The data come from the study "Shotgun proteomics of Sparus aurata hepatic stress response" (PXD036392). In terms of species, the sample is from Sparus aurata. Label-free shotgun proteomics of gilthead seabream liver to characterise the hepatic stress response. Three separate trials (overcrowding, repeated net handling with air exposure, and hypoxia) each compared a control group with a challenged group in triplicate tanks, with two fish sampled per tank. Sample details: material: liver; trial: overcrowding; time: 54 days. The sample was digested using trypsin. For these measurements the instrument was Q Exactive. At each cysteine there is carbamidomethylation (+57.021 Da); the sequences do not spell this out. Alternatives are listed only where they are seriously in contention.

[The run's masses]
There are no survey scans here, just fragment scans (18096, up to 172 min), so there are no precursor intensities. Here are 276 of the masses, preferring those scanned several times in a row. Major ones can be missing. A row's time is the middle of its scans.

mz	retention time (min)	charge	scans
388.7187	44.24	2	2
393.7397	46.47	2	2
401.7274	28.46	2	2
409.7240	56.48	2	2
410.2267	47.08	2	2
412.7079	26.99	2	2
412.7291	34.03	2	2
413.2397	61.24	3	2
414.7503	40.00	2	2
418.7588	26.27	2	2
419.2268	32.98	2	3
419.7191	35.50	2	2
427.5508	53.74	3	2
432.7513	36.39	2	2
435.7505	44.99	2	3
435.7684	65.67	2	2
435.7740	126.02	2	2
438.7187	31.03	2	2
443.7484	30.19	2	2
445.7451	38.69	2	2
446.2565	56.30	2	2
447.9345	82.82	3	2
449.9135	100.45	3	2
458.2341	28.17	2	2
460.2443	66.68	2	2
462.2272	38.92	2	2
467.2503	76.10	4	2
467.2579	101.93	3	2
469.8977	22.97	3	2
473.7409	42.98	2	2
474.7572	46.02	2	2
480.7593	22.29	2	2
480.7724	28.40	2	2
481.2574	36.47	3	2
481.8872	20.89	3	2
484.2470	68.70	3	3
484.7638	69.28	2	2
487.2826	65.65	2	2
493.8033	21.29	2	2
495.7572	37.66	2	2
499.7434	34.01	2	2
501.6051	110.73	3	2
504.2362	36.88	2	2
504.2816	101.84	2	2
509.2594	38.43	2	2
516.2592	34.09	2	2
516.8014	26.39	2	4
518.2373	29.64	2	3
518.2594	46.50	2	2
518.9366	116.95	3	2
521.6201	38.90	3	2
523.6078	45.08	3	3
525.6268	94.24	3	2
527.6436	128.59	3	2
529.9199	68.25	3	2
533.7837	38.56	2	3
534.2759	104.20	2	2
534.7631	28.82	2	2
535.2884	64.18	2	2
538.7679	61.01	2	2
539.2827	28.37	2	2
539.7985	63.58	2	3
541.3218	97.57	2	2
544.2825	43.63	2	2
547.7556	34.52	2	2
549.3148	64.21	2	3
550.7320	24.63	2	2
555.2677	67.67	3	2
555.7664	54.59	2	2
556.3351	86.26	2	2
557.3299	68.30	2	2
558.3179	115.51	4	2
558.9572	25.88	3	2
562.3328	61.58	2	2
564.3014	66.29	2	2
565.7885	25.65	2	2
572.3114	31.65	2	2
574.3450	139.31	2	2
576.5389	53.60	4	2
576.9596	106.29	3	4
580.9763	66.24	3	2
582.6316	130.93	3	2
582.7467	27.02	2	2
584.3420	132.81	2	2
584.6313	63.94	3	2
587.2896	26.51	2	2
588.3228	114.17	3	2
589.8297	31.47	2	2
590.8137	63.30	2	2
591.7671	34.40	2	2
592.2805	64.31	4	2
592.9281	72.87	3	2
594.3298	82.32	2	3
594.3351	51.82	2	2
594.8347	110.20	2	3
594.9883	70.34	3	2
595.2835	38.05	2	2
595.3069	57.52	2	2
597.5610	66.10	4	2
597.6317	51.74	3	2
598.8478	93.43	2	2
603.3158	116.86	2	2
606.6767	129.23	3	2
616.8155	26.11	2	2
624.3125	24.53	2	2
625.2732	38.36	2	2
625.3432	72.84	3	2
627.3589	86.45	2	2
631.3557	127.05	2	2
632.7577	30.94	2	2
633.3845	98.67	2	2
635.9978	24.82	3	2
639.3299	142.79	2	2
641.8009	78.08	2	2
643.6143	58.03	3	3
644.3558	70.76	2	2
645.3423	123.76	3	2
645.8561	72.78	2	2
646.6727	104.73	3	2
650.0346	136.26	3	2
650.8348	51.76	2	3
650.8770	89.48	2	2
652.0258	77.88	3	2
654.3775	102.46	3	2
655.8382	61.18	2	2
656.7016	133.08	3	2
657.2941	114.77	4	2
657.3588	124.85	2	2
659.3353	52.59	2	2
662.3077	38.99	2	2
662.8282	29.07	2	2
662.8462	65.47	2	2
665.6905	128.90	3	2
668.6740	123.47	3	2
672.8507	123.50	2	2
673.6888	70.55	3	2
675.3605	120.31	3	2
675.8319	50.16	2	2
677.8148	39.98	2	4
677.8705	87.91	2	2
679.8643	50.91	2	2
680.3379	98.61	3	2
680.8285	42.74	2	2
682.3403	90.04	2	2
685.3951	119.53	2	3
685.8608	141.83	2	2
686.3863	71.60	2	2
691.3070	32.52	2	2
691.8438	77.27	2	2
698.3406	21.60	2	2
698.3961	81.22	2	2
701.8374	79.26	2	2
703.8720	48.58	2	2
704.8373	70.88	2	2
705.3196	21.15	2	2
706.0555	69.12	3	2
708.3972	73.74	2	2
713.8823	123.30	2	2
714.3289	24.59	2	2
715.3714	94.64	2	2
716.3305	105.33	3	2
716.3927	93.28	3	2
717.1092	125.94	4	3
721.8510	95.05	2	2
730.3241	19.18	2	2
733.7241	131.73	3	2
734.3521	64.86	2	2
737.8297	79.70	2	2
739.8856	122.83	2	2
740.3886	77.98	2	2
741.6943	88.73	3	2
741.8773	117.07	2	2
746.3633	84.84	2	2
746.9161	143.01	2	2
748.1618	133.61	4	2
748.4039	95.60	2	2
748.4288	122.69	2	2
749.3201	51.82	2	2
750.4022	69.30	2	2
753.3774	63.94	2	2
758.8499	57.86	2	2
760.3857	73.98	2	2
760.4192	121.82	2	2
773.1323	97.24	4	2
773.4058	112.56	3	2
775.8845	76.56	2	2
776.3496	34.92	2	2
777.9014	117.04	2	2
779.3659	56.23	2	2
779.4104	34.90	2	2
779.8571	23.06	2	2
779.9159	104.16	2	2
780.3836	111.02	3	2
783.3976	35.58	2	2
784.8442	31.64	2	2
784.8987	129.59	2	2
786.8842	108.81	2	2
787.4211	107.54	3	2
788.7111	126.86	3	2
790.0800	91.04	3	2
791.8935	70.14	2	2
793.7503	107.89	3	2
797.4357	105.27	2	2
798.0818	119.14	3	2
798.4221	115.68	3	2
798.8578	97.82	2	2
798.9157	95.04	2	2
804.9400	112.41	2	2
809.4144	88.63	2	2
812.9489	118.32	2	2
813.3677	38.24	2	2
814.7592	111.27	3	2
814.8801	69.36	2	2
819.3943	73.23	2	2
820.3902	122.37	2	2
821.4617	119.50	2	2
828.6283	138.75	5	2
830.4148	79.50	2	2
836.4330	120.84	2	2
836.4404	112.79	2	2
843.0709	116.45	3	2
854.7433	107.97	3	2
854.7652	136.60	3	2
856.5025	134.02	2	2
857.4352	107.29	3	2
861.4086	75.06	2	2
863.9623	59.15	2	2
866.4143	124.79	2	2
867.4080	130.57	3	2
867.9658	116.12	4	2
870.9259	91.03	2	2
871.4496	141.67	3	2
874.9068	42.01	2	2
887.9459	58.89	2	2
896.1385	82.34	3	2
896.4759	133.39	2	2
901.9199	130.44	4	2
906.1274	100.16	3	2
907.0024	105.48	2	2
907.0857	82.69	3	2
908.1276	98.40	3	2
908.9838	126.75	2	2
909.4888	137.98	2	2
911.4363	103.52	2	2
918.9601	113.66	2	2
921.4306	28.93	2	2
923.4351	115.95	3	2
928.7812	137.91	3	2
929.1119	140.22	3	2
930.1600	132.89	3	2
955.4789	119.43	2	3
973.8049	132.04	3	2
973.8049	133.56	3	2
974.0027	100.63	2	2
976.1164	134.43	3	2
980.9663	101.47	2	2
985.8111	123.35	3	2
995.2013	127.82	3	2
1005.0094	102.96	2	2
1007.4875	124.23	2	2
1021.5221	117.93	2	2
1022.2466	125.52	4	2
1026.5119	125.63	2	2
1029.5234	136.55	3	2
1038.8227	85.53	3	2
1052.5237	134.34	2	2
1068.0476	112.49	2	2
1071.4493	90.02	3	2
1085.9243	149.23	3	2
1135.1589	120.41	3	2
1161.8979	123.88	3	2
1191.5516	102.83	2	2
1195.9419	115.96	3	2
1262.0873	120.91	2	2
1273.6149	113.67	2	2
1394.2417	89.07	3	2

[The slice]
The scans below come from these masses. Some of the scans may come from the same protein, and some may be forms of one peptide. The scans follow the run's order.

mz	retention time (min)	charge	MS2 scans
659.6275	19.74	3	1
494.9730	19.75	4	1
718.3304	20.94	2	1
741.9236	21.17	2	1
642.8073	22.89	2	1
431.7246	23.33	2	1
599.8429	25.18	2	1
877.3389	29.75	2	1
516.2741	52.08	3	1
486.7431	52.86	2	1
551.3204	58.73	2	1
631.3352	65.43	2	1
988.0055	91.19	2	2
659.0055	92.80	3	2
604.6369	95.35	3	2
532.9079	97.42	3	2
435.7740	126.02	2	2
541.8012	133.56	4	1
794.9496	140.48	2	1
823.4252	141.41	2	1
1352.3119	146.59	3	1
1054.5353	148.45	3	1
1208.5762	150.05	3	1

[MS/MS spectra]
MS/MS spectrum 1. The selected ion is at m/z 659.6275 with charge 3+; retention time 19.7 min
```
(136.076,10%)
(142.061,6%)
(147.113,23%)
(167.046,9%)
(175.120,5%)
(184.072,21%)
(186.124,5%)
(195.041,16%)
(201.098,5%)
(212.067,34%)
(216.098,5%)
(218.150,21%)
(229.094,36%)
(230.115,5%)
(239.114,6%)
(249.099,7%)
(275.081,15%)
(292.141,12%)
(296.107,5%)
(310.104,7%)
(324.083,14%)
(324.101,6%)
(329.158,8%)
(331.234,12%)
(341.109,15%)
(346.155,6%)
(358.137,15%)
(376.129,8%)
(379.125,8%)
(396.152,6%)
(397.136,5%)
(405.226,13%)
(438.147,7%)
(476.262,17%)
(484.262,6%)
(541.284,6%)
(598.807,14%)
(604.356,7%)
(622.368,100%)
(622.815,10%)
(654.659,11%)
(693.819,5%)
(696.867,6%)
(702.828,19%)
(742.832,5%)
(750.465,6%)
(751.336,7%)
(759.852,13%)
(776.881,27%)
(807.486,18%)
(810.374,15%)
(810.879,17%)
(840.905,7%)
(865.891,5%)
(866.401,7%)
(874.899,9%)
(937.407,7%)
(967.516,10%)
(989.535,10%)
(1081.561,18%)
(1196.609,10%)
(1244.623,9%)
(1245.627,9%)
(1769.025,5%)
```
Proposed sequence: NNETNCYNCGKPGHLAK - 99%
Labelled peaks: imm. Y (136.076) | y1 (147.113) | int(GK) (186.124) | a2 (201.098) | b2-17 (212.067) | int(TN) (216.098) | y2 (218.150) | b2 (229.094) | int(NC) (275.081) | int(PGH) (292.141) | int(CY-28) (296.107) | int(CY) (324.101) | y3 (331.234) | b3-17 (341.109) | int(CGK) (346.155) | b3 (358.137) | int(TNC) (376.129) | int(PGHL) (405.226) | int(NCY) (438.147) | int(PGHLA) (476.262) | y9^2 (484.262) | y10^2 (541.284) | y6 (622.368) | y11^2 (622.815) | y12^2 (702.828) | y7 (750.465) | y13-17^2 (751.336) | y13^2 (759.852) | y8 (807.486) | y14^2 (810.374) | y14^2 isotope (810.879) | y15-18^2 (865.891) | y15^2 (874.899) | y9 (967.516) | y10 (1081.561) | y11 (1244.623) | y11 isotope (1245.627)

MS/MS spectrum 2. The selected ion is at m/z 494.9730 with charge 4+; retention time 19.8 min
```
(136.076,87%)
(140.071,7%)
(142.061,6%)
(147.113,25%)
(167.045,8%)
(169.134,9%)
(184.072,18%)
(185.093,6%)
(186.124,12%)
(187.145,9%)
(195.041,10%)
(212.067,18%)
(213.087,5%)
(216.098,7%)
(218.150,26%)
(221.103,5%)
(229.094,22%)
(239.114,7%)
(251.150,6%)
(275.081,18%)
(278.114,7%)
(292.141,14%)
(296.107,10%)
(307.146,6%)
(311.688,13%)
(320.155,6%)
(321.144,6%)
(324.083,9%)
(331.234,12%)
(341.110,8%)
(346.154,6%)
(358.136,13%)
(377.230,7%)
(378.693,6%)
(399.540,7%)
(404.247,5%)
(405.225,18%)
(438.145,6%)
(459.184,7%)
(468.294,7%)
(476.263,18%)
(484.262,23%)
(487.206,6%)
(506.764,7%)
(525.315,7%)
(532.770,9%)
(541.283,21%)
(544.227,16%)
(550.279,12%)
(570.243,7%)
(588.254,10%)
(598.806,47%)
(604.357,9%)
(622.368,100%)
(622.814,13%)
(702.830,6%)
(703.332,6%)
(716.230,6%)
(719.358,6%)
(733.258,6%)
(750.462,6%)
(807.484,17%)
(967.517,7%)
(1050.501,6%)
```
The same neutral mass as scan 1, at another charge and at about the same time. Recurring here: scan 1's y6, y7, y8, y9, y9^2, y10^2, y11^2 and y12^2.
Proposed sequence: NNETNCYNCGKPGHLAK - 99%
Labelled peaks: imm. Y (136.076) | y1 (147.113) | int(GK) (186.124) | b2-17 (212.067) | int(TN) (216.098) | y2 (218.150) | b2 (229.094) | int(HL) (251.150) | int(NC) (275.081) | int(YN) (278.114) | int(PGH) (292.141) | y6^2 (311.688) | y3 (331.234) | b3-17 (341.110) | int(CGK) (346.154) | b3 (358.136) | y8^2 (404.247) | int(PGHL) (405.225) | int(NCY) (438.145) | b4 (459.184) | y4 (468.294) | int(PGHLA) (476.263) | y9^2 (484.262) | y5 (525.315) | y10-17^2 (532.770) | y10^2 (541.283) | y6 (622.368) | y11^2 (622.814) | y12^2 (702.830) | y12^2 isotope (703.332) | b6-17 (716.230) | b6 (733.258) | y7 (750.462) | y8 (807.484) | y9 (967.517)

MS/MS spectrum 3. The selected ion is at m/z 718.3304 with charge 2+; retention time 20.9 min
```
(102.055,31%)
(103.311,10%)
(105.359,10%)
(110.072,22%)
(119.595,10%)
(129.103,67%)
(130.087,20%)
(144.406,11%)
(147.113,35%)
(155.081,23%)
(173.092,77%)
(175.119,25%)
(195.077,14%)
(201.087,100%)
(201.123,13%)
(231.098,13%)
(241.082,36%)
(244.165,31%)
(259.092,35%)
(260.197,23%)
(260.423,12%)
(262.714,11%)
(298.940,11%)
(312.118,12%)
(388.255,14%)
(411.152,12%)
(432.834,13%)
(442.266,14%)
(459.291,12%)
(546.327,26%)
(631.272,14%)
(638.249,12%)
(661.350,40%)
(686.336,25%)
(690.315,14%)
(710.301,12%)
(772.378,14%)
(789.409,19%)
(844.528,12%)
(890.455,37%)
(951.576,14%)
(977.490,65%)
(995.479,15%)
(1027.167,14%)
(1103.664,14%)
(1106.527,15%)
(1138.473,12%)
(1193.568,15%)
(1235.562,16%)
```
Proposed sequence: AEEESTQDSAQLK - 99%
Labelled peaks: imm. E (102.055) | y1-18 (129.103) | y1-17 (130.087) | y1 (147.113) | a2 (173.092) | b2 (201.087) | int(EE-28) (231.098) | int(EE-18) (241.082) | int(EE) (259.092) | y2 (260.197) | b3-18 (312.118) | y3 (388.255) | y4-17 (442.266) | y4 (459.291) | y5 (546.327) | y6 (661.350) | y7-17 (772.378) | y7 (789.409) | y8 (890.455) | y9 (977.490) | y10 (1106.527) | y11 (1235.562)

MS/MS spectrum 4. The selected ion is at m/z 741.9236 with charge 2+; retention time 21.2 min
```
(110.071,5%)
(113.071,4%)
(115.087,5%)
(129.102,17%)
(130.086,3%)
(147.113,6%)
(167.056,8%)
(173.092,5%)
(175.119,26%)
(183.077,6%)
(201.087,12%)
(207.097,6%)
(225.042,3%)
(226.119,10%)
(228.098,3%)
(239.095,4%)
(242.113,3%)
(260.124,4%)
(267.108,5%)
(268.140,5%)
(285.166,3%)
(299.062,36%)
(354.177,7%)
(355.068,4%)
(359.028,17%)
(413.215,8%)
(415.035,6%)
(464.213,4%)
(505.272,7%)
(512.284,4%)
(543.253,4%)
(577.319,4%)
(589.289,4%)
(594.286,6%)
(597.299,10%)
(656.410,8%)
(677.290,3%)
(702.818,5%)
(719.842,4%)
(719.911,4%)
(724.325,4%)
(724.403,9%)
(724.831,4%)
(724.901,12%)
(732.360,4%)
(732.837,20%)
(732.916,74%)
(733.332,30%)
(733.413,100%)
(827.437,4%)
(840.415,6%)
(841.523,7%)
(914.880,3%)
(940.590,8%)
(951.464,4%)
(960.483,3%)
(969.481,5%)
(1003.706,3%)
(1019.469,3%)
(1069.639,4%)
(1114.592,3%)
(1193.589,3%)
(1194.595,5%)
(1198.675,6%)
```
Proposed sequence: QREEVGKPTAVIR - 99%
Labelled peaks: int(TA) (173.092) | y1 (175.119) | b2-17 (268.140) | b2 (285.166) | b4 (543.253) | y6 (656.410) | p-18^2 (732.916) | p-17^2 (733.413) | b7 (827.437) | y8 (841.523) | y9 (940.590) | y10 (1069.639) | y11 (1198.675)

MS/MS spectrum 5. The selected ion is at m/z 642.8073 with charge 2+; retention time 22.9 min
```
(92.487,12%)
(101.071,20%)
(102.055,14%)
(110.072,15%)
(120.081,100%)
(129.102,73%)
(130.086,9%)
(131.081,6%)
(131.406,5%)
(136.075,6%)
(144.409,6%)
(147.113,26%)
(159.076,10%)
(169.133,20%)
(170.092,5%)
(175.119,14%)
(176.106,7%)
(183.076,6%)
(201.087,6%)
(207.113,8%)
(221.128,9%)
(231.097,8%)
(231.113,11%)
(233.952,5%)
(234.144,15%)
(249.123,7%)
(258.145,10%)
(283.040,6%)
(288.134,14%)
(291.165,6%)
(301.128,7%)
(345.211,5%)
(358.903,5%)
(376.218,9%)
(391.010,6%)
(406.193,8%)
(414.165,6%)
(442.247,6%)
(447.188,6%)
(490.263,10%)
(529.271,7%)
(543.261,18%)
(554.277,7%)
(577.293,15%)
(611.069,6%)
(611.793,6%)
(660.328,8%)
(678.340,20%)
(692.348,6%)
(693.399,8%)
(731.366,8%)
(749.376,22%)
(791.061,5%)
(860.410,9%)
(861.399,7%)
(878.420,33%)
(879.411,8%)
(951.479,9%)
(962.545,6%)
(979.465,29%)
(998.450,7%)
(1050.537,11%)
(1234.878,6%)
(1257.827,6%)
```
Proposed sequence: ASFTEATSNTQK - 99%
Labelled peaks: imm. Q (101.071) | imm. E (102.055) | imm. F (120.081) | y1-18 (129.102) | y1-17 (130.086) | a2 (131.081) | y1 (147.113) | b2 (159.076) | int(EA-18) (183.076) | int(EA) (201.087) | int(FT-28) (221.128) | int(TE) (231.097) | int(FT-18) (231.113) | int(FT) (249.123) | y2-17 (258.145) | b3-18 (288.134) | y3 (376.218) | y4 (490.263) | y5 (577.293) | y6-18 (660.328) | y6 (678.340) | y7-18 (731.366) | y7 (749.376) | y8-18 (860.410) | y8-17 (861.399) | y8 (878.420) | y9 (979.465)

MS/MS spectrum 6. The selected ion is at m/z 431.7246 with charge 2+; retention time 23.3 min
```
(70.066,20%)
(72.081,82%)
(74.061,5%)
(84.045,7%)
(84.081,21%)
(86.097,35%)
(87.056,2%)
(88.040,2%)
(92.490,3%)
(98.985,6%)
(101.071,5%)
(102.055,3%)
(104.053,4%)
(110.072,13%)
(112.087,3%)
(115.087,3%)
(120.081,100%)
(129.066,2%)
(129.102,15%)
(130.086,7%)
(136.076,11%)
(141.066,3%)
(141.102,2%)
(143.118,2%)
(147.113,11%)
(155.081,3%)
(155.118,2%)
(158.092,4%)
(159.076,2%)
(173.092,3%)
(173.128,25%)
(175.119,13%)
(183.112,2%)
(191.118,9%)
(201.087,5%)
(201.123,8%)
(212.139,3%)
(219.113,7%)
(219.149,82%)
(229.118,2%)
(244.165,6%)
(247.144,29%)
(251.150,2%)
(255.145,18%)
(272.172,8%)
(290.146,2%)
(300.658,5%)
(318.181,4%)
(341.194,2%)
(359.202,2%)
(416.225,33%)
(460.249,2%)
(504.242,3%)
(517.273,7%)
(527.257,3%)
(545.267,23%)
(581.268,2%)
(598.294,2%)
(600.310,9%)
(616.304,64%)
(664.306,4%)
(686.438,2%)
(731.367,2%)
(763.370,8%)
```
Proposed sequence: VFAEGSPR - 99%
Labelled peaks: imm. P (70.066) | imm. V (72.081) | imm. E-18 (84.045) | imm. E (102.055) | imm. R-17 (112.087) | imm. F (120.081) | y1-17 (158.092) | int(AE-28) (173.092) | y1 (175.119) | int(FA-28) (191.118) | int(AE) (201.087) | int(FA) (219.113) | a2 (219.149) | b2 (247.144) | y2-17 (255.145) | y2 (272.172) | b3 (318.181) | y3-18 (341.194) | y3 (359.202) | y4 (416.225) | b5 (504.242) | y5-18 (527.257) | y5 (545.267) | y6-18 (598.294) | y6 (616.304) | y7 (763.370)

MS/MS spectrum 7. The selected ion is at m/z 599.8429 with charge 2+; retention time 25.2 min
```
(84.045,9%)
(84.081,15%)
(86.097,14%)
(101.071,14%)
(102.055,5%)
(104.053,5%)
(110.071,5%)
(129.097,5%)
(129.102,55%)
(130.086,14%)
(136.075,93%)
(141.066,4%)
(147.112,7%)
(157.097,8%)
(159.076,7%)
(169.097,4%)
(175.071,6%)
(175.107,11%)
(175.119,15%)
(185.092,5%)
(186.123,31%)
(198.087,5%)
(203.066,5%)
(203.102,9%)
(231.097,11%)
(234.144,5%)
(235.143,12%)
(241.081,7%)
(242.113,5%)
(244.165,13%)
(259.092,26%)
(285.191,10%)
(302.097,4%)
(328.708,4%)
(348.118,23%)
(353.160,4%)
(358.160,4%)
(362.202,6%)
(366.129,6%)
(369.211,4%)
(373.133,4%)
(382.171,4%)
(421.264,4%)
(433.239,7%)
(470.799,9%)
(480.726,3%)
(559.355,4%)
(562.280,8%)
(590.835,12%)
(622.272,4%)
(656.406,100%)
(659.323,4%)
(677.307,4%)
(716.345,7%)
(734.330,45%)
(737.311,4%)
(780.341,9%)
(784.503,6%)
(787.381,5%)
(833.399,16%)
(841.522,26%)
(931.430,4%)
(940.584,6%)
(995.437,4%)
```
Compared with scan 4, this peptide measures about 284.16 Da lighter. Shared peaks include that scan's y1, y6, y8 and y9. Shifted by that mass: scan 4's b4 to 259.092 (b2 here).
Proposed sequence: EEVGKPTAVIR - 99%
Labelled peaks: imm. E-18 (84.045) | imm. K-17 (84.081) | imm. L/I (86.097) | a1 (102.055) | y1 (175.119) | a2 (231.097) | b2-18 (241.081) | b2 (259.092) | int(VGK) (285.191) | y6^2 (328.708) | b3 (358.160) | int(PTAV) (369.211) | y8^2 (421.264) | y9^2 (470.799) | y5 (559.355) | p-18^2 (590.835) | y6 (656.406) | y7 (784.503) | y8 (841.522) | y9 (940.584)

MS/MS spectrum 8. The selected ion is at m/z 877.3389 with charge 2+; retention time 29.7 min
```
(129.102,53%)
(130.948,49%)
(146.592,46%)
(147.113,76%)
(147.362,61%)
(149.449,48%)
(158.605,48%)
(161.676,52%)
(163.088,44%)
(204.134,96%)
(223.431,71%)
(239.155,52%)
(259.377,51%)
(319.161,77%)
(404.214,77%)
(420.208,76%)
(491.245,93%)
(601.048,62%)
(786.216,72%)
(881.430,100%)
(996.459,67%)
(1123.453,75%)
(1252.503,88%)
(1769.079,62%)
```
Proposed sequence: AEDGEEDDCELSAGEK - 90%
Labelled peaks: y1-18 (129.102) | y1 (147.113) | y4 (404.214) | y5 (491.245) | y10 (1123.453) | y11 (1252.503)

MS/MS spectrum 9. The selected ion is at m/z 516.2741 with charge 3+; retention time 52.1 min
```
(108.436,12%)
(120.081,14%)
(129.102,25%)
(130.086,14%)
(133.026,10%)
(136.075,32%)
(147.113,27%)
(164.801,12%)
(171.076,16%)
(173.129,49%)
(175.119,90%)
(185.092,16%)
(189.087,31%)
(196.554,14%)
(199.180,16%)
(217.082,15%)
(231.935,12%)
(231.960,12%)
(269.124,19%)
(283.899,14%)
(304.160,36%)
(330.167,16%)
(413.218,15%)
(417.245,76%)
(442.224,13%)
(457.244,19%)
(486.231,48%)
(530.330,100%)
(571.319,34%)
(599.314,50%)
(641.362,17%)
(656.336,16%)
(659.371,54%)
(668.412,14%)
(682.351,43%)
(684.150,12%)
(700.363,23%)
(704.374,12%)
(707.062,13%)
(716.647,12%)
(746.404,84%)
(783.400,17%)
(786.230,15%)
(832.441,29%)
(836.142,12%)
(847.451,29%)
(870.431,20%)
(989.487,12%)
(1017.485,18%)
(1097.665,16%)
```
Proposed sequence: EREALTTSELIER - 99%
Labelled peaks: int(TS-18) (171.076) | y1 (175.119) | int(TS) (189.087) | int(SE) (217.082) | b2-17 (269.124) | y2 (304.160) | int(SEL) (330.167) | y3 (417.245) | b4 (486.231) | y4 (530.330) | a5 (571.319) | b5 (599.314) | y5-18 (641.362) | y5 (659.371) | b6-18 (682.351) | b6 (700.363) | y6 (746.404) | b7-18 (783.400) | y7 (847.451) | b8-18 (870.431) | a9 (989.487) | b9 (1017.485)

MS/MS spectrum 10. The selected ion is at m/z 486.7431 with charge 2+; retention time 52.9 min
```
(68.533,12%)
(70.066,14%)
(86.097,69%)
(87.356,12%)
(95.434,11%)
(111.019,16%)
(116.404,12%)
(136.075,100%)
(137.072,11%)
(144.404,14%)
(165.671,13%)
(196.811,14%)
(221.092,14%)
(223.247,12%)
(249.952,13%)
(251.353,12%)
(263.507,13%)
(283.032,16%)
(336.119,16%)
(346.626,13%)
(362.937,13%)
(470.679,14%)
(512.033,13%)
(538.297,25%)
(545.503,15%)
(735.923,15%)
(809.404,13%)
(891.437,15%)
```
Proposed sequence: YGDVYSLR - 99%
Labelled peaks: imm. L/I (86.097) | imm. Y (136.075) | b2 (221.092) | b3 (336.119) | y4 (538.297) | y7 (809.404)

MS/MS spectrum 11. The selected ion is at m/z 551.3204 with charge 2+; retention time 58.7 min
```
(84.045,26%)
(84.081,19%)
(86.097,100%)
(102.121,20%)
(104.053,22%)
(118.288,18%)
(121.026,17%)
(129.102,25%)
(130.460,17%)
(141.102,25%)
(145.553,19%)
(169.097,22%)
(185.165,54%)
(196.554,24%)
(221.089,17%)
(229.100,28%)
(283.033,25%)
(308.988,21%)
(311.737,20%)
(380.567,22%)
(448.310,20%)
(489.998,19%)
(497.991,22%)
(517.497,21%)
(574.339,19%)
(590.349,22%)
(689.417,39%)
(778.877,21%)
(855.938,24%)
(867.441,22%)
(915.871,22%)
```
Proposed sequence: APMIVSGVVTK - 90%
Labelled peaks: imm. K-17 (84.081) | imm. L/I (86.097) | imm. M (104.053) | y1-18 (129.102) | a2 (141.102) | b2 (169.097) | y6 (590.349) | y7 (689.417)

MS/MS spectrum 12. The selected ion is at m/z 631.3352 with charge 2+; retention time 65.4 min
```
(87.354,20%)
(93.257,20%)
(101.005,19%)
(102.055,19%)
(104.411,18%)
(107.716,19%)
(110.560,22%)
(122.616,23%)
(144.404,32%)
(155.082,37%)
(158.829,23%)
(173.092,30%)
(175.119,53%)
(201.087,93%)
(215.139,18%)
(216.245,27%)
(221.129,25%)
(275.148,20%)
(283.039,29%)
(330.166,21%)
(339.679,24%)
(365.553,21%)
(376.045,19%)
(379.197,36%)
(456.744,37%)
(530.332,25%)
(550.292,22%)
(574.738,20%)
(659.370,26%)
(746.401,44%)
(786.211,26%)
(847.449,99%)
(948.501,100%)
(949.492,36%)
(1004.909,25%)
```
Against scan 9, this peptide measures about 285.14 Da lighter. Shared peaks include scan 9's y1, y4, y5, y6 and y7. Moved by the same mass: that scan's b4 to 201.087 (b2 here).
Proposed sequence: EALTTSELIER - 99%
Labelled peaks: a1 (102.055) | a2 (173.092) | y1 (175.119) | b2 (201.087) | int(LT) (215.139) | int(SEL) (330.166) | y4 (530.332) | y5 (659.370) | y6 (746.401) | y7 (847.449) | y8 (948.501)

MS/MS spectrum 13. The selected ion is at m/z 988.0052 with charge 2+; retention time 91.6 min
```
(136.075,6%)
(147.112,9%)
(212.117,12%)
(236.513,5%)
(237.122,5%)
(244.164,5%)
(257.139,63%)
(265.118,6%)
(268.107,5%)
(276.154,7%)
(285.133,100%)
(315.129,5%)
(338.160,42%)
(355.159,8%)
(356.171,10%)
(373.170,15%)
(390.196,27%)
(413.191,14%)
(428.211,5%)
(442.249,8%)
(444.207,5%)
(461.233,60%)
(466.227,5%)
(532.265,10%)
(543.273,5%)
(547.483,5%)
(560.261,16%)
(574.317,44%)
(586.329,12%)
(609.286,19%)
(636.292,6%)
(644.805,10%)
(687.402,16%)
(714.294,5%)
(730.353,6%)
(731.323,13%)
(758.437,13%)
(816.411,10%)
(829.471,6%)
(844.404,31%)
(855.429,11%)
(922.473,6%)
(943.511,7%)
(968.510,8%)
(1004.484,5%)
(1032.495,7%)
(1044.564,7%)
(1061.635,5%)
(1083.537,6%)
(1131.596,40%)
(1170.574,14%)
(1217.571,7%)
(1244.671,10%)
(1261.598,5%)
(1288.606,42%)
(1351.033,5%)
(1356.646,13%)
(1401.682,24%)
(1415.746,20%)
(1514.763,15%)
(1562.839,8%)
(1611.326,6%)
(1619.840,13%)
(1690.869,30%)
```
Proposed sequence: HFAGFGNISTNAAIIANEK - 99%
Labelled peaks: y1 (147.112) | a2 (257.139) | y2 (276.154) | b2 (285.133) | int(ANE) (315.129) | b3-18 (338.160) | b3 (356.171) | y3-17 (373.170) | y3 (390.196) | b4 (413.191) | int(IANE) (428.211) | y4-17 (444.207) | y4 (461.233) | b9^2 (466.227) | a5 (532.265) | b5 (560.261) | y5 (574.317) | b12^2 (609.286) | b13-17^2 (636.292) | b13^2 (644.805) | y6 (687.402) | b7-17 (714.294) | b7 (731.323) | y7 (758.437) | a8 (816.411) | y8 (829.471) | b8 (844.404) | y9 (943.511) | a10 (1004.484) | b10 (1032.495) | y10 (1044.564) | y11 (1131.596) | b12 (1217.571) | y12 (1244.671) | b13 (1288.606) | b14 (1401.682) | y14 (1415.746) | b15 (1514.763) | y16 (1619.840) | y17 (1690.869)

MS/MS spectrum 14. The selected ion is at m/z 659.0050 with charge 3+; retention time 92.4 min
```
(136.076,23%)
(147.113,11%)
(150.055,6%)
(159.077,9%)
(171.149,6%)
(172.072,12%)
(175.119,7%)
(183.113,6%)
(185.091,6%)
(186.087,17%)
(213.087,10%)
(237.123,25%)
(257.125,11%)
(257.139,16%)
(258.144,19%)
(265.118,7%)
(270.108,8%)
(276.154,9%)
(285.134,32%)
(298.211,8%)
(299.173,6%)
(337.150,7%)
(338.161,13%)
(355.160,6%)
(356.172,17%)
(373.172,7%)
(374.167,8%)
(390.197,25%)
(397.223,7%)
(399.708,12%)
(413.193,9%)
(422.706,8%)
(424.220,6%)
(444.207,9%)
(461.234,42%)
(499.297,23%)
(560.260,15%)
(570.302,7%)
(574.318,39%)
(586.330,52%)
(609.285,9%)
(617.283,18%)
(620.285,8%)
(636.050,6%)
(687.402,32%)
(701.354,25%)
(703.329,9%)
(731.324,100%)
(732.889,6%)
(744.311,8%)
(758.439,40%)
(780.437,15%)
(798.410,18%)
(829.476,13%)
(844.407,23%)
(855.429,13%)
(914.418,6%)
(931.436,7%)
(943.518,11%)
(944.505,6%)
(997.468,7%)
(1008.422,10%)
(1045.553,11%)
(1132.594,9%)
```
The same neutral mass as scan 13, in a different charge state. The peaks in common include that scan's y2, y3, y4, y5, y6, y7, y8 and y9.
Proposed sequence: HFAGFGNISTNAAIIANEK - 99%
Labelled peaks: y1 (147.113) | int(GN) (172.072) | int(NA) (186.087) | int(NAA) (257.125) | a2 (257.139) | y2-18 (258.144) | y2 (276.154) | b2 (285.134) | int(AII) (298.211) | int(IAN) (299.173) | b3-18 (338.161) | b3 (356.172) | y3-17 (373.172) | int(STNA) (374.167) | y3 (390.197) | b4 (413.193) | b8^2 (422.706) | y4-17 (444.207) | y4 (461.234) | b5 (560.260) | y5 (574.318) | b12^2 (609.285) | b6 (617.283) | y6 (687.402) | b14^2 (701.354) | a7 (703.329) | b7 (731.324) | y7 (758.439) | y8 (829.476) | b8 (844.407) | b9-17 (914.418) | b9 (931.436) | y9 (943.518)

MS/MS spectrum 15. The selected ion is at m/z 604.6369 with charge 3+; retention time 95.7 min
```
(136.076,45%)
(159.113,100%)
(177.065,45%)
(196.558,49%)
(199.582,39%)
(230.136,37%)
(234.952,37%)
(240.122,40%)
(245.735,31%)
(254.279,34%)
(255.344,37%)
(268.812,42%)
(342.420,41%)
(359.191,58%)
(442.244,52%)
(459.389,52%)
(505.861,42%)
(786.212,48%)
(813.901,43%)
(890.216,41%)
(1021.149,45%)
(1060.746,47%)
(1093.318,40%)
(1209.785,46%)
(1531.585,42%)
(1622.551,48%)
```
Proposed sequence: none found

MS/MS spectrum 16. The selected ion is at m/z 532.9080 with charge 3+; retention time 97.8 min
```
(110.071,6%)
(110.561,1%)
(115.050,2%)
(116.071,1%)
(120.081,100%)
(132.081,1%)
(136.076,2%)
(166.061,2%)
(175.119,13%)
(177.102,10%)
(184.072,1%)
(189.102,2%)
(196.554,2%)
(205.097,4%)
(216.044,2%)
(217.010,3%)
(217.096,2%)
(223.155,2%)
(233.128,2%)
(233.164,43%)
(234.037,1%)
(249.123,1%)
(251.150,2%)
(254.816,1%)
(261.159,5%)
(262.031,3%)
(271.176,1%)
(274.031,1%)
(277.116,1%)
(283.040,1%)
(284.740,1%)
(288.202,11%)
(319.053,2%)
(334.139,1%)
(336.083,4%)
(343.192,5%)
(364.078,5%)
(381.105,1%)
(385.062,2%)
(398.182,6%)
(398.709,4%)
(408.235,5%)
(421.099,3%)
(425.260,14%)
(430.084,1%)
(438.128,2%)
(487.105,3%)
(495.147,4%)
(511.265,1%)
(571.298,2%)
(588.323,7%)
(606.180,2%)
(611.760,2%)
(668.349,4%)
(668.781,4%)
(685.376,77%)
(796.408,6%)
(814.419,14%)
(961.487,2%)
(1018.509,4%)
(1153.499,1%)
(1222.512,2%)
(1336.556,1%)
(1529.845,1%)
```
Proposed sequence: unidentified

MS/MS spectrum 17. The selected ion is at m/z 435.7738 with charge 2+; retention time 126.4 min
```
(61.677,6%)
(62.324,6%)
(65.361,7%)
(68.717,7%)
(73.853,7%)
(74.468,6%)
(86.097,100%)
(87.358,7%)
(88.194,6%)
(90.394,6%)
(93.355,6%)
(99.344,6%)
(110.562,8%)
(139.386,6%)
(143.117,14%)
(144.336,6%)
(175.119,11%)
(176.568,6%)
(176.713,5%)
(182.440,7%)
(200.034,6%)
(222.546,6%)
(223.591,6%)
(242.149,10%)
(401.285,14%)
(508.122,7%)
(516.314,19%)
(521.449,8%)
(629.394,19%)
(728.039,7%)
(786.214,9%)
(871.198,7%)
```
Proposed sequence: AGILDLLR - 95%
Labelled peaks: imm. L/I (86.097) | y1 (175.119) | b3 (242.149) | y3 (401.285) | y4 (516.314) | y5 (629.394)

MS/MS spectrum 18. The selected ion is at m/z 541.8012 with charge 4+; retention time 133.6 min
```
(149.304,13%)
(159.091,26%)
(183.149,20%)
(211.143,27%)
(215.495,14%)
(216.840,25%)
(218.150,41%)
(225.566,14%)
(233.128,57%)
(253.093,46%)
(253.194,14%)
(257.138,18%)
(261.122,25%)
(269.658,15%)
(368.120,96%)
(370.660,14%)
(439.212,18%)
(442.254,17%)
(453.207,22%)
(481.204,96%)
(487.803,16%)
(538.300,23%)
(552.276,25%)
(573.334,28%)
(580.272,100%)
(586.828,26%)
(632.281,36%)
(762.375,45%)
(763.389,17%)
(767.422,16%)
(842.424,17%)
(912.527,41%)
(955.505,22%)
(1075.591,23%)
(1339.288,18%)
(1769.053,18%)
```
Proposed sequence: DHDLVISVLPYSFHPLIAK - 90%
Labelled peaks: int(LP-28) (183.149) | int(LP) (211.143) | y2 (218.150) | int(PY-28) (233.128) | b2 (253.093) | int(PY) (261.122) | b3 (368.120) | a4 (453.207) | b4 (481.204) | y9^2 (538.300) | a5 (552.276) | b5 (580.272) | y10^2 (586.828) | int(PYSFH) (632.281) | b7-18 (762.375) | y8 (912.527) | y9 (1075.591)

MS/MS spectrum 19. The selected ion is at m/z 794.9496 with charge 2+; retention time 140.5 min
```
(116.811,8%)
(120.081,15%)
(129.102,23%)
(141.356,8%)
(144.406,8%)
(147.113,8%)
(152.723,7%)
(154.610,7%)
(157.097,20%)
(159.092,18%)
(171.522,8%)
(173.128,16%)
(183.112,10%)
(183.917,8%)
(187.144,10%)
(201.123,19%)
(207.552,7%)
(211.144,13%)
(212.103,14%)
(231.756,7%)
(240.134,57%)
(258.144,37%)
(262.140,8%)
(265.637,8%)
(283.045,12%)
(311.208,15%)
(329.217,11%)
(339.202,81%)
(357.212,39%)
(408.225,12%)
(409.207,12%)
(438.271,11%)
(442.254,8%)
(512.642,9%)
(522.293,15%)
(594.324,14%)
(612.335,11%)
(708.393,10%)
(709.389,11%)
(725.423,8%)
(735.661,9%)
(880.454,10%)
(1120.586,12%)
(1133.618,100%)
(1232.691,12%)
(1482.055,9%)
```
Proposed sequence: GVTVVPNLTSVLFDK - 99%
Labelled peaks: imm. F (120.081) | a2 (129.102) | y1 (147.113) | b2 (157.097) | int(VT-28) (173.128) | int(VT-18) (183.112) | int(VT) (201.123) | int(PN) (212.103) | b3-18 (240.134) | b3 (258.144) | y2 (262.140) | a4 (329.217) | b4-18 (339.202) | b4 (357.212) | y3 (409.207) | b5-18 (438.271) | y4 (522.293) | int(PNLTSV) (612.335) | y6 (708.393) | y10 (1133.618) | y11 (1232.691)

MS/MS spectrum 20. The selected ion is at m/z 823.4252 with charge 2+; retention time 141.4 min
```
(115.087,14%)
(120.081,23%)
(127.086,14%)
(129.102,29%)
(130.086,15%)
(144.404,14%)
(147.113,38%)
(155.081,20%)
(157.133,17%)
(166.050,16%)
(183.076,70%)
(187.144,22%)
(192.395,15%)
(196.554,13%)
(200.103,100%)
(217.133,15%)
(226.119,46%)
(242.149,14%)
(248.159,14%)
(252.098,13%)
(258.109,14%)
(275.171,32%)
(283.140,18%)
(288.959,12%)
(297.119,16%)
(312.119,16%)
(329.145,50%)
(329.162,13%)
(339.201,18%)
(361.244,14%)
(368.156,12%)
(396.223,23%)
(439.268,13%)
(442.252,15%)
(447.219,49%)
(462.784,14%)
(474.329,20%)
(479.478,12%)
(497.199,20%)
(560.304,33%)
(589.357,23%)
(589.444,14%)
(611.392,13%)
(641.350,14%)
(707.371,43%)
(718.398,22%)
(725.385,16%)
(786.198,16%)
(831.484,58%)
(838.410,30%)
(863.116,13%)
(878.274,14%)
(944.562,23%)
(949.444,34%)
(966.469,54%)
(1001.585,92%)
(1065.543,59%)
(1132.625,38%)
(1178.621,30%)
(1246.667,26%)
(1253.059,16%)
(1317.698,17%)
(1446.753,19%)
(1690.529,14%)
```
Proposed sequence: AQEANMGLLEDLLTK - 99%
Labelled peaks: y1-18 (129.102) | y1-17 (130.086) | y1 (147.113) | b2-17 (183.076) | b2 (200.103) | y2 (248.159) | int(QE) (258.109) | b3-17 (312.119) | b3 (329.145) | y3 (361.244) | y4 (474.329) | b5-17 (497.199) | y5 (589.357) | y6 (718.398) | y7 (831.484) | y8 (944.562) | y9 (1001.585) | y10 (1132.625) | y11 (1246.667) | y12 (1317.698) | y13 (1446.753)
Further peaks fit a co-eluting peptide: LAGPQLVQMFIGDGAK, 2+, precursor 822.94. Ions: b3 (242.149) | y3 (275.171) | b4 (339.201) | y5 (447.219) | y6 (560.304) | y7 (707.371) | y8 (838.410) | y9 (966.469) | y10 (1065.543) | y11 (1178.621)

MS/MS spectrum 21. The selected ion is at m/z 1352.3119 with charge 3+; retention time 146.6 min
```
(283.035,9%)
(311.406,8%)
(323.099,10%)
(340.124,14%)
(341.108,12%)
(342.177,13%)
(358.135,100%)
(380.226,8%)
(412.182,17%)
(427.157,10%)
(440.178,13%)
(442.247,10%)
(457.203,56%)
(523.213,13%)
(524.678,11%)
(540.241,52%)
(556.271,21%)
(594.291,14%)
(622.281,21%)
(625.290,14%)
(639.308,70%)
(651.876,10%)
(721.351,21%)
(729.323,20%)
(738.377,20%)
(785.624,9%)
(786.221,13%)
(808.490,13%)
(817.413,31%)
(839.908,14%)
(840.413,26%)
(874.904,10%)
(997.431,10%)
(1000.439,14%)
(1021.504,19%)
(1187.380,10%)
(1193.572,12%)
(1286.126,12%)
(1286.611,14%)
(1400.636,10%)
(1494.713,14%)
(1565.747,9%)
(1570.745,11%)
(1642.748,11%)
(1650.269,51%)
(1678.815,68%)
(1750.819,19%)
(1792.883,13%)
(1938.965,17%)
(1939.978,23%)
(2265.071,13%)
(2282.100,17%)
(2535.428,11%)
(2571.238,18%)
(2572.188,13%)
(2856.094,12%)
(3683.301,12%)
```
Proposed sequence: DNQVVSIPAGGSLMDSTTPMDFLPGFNLEGFPNRDSTK - 90%
Labelled peaks: b3-18 (340.124) | b3-17 (341.108) | int(NQV) (342.177) | b3 (358.135) | b4-17 (440.178) | b4 (457.203) | b5 (556.271) | b6-18 (625.290) | b7-18 (738.377) | y7 (817.413) | y15^2 (839.908) | y15^2 isotope (840.413) | y9 (1021.504) | y25-17^2 (1400.636) | y31^2 (1650.269) | y15 (1678.815) | y17 (1938.965) | y17 isotope (1939.978) | y20-17 (2265.071) | y20 (2282.100)

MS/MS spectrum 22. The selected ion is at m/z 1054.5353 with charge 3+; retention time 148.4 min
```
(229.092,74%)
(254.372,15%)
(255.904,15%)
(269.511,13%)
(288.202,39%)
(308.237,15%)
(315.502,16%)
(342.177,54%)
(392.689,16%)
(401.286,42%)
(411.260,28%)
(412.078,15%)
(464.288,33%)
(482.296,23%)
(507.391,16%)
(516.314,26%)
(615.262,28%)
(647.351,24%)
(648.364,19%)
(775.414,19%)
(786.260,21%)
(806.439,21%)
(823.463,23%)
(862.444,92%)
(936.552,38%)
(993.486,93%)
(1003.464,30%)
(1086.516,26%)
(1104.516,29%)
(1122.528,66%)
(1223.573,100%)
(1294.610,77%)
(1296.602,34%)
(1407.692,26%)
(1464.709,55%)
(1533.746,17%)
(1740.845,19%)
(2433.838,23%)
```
Proposed sequence: NNLPTLVAIPDSSVEFGLATEMSQMDIIR - 99%
Labelled peaks: b2 (229.092) | y2 (288.202) | b3 (342.177) | y3 (401.286) | int(PTLV) (411.260) | int(PTLVA) (482.296) | y4 (516.314) | int(PDSSVE) (615.262) | y5 (647.351) | y6 (775.414) | b8-17 (806.439) | b8 (823.463) | y7 (862.444) | b9 (936.552) | y8 (993.486) | y9-18 (1104.516) | y9 (1122.528) | y10 (1223.573) | y11 (1294.610) | y12 (1407.692) | y13 (1464.709) | y15 (1740.845)

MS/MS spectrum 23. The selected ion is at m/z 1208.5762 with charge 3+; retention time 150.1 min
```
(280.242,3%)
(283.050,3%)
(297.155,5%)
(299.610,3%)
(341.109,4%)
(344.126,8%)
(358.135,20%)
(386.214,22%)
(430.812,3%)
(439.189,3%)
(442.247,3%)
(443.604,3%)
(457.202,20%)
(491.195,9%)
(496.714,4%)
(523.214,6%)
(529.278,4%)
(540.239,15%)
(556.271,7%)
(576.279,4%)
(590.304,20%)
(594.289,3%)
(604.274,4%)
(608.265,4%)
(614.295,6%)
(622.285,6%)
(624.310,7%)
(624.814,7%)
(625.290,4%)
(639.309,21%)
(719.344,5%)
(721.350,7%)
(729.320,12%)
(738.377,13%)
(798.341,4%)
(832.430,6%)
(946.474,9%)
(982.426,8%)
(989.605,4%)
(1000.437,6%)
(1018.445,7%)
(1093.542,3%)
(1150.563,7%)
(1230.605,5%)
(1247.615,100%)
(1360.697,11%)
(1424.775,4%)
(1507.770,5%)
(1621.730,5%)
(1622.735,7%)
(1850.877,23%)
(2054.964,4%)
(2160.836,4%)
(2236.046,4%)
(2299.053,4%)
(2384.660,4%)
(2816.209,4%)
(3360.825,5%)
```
Against scan 21, this peptide measures about 431.21 Da lighter. The peaks in common include scan 21's b3, b4 and b5. Shifted by that mass, divided by the ion's charge: scan 21's y7 to 386.214 (y3 here), y9 to 590.304 (y5 here), y15 to 1247.615 (y11 here), y15^2 to 624.310 (y11^2 here), y17 to 1507.770 (y13 here).
Proposed sequence: DNQVVSIPAGGSLMDSTTPMDFLPGFNLEGFPNR - 90%
Labelled peaks: b3-17 (341.109) | int(PMD) (344.126) | b3 (358.135) | y3 (386.214) | b4-18 (439.189) | b4 (457.202) | int(PMDF) (491.195) | int(PGFNL) (529.278) | b5 (556.271) | y5 (590.304) | int(PMDFL) (604.274) | y11^2 (624.310) | y11^2 isotope (624.814) | b6-18 (625.290) | y6 (719.344) | b7-18 (738.377) | y7 (832.430) | y8 (946.474) | y9 (1093.542) | y10 (1150.563) | y11 (1247.615) | y12 (1360.697) | y13 (1507.770) | y16 (1850.877)

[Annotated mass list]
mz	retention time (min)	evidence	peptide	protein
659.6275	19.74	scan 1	NNETNCYNCGKPGHLAK	ZCCHC13
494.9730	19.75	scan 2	NNETNCYNCGKPGHLAK	ZCCHC13
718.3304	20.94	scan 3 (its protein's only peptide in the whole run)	AEEESTQDSAQLK	ABCC12 (rests on one peptide)
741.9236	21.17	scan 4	QREEVGKPTAVIR	DPYS
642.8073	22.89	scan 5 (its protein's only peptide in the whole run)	ASFTEATSNTQK	STAU2 (rests on one peptide)
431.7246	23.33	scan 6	VFAEGSPR	AASS
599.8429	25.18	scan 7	EEVGKPTAVIR	DPYS
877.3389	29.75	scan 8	AEDGEEDDCELSAGEK	ABCB4
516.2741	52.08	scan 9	EREALTTSELIER	Metalloendopeptidase (A0A671X9Q6)
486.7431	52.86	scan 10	YGDVYSLR	Cytochrome P450, family 2, subfamily P, polypeptide 6 (A0A671V956)
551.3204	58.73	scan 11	APMIVSGVVTK	DAP
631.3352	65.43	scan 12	EALTTSELIER	Metalloendopeptidase (A0A671X9Q6)
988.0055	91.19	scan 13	HFAGFGNISTNAAIIANEK	HBE1
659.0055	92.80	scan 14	HFAGFGNISTNAAIIANEK	HBE1
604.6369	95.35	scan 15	unlabelled	-
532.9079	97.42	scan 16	unlabelled	-
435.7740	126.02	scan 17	AGILDLLR	hnmt
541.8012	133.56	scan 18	DHDLVISVLPYSFHPLIAK	AASS
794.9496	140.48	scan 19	GVTVVPNLTSVLFDK	Cytochrome P450, family 2, subfamily P, polypeptide 6 (A0A671V956)
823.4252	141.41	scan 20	AQEANMGLLEDLLTK	AASS
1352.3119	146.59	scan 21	DNQVVSIPAGGSLMDSTTPMDFLPGFNLEGFPNRDSTK	AASS
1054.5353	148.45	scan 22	NNLPTLVAIPDSSVEFGLATEMSQMDIIR	Metalloendopeptidase (A0A671X9Q6)
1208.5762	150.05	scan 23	DNQVVSIPAGGSLMDSTTPMDFLPGFNLEGFPNR	AASS

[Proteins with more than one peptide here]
- Scans 4 and 7: 2 peptides of Dihydropyrimidinase (DPYS, A0A671VFD2). These scans cover residues 474-486 of its 504 residues.
- Scans 6, 18, 20, 21 and 23: 5 peptides of Alpha-aminoadipic semialdehyde synthase, mitochondrial (AASS, A0A671V066). These scans cover residues 118-132, 340-347, 550-568 and 674-711 of its 930 residues.
- Scans 9, 12 and 22: 3 peptides of Metalloendopeptidase (LOC115586111, A0A671X9Q6). These scans cover residues 20-32 and 221-249 of its 256 residues.
- Scans 10 and 19: 2 peptides of Cytochrome P450, family 2, subfamily P, polypeptide 6 (LOC115591593, A0A671V956). These scans cover residues 100-107 and 423-437 of its 527 residues.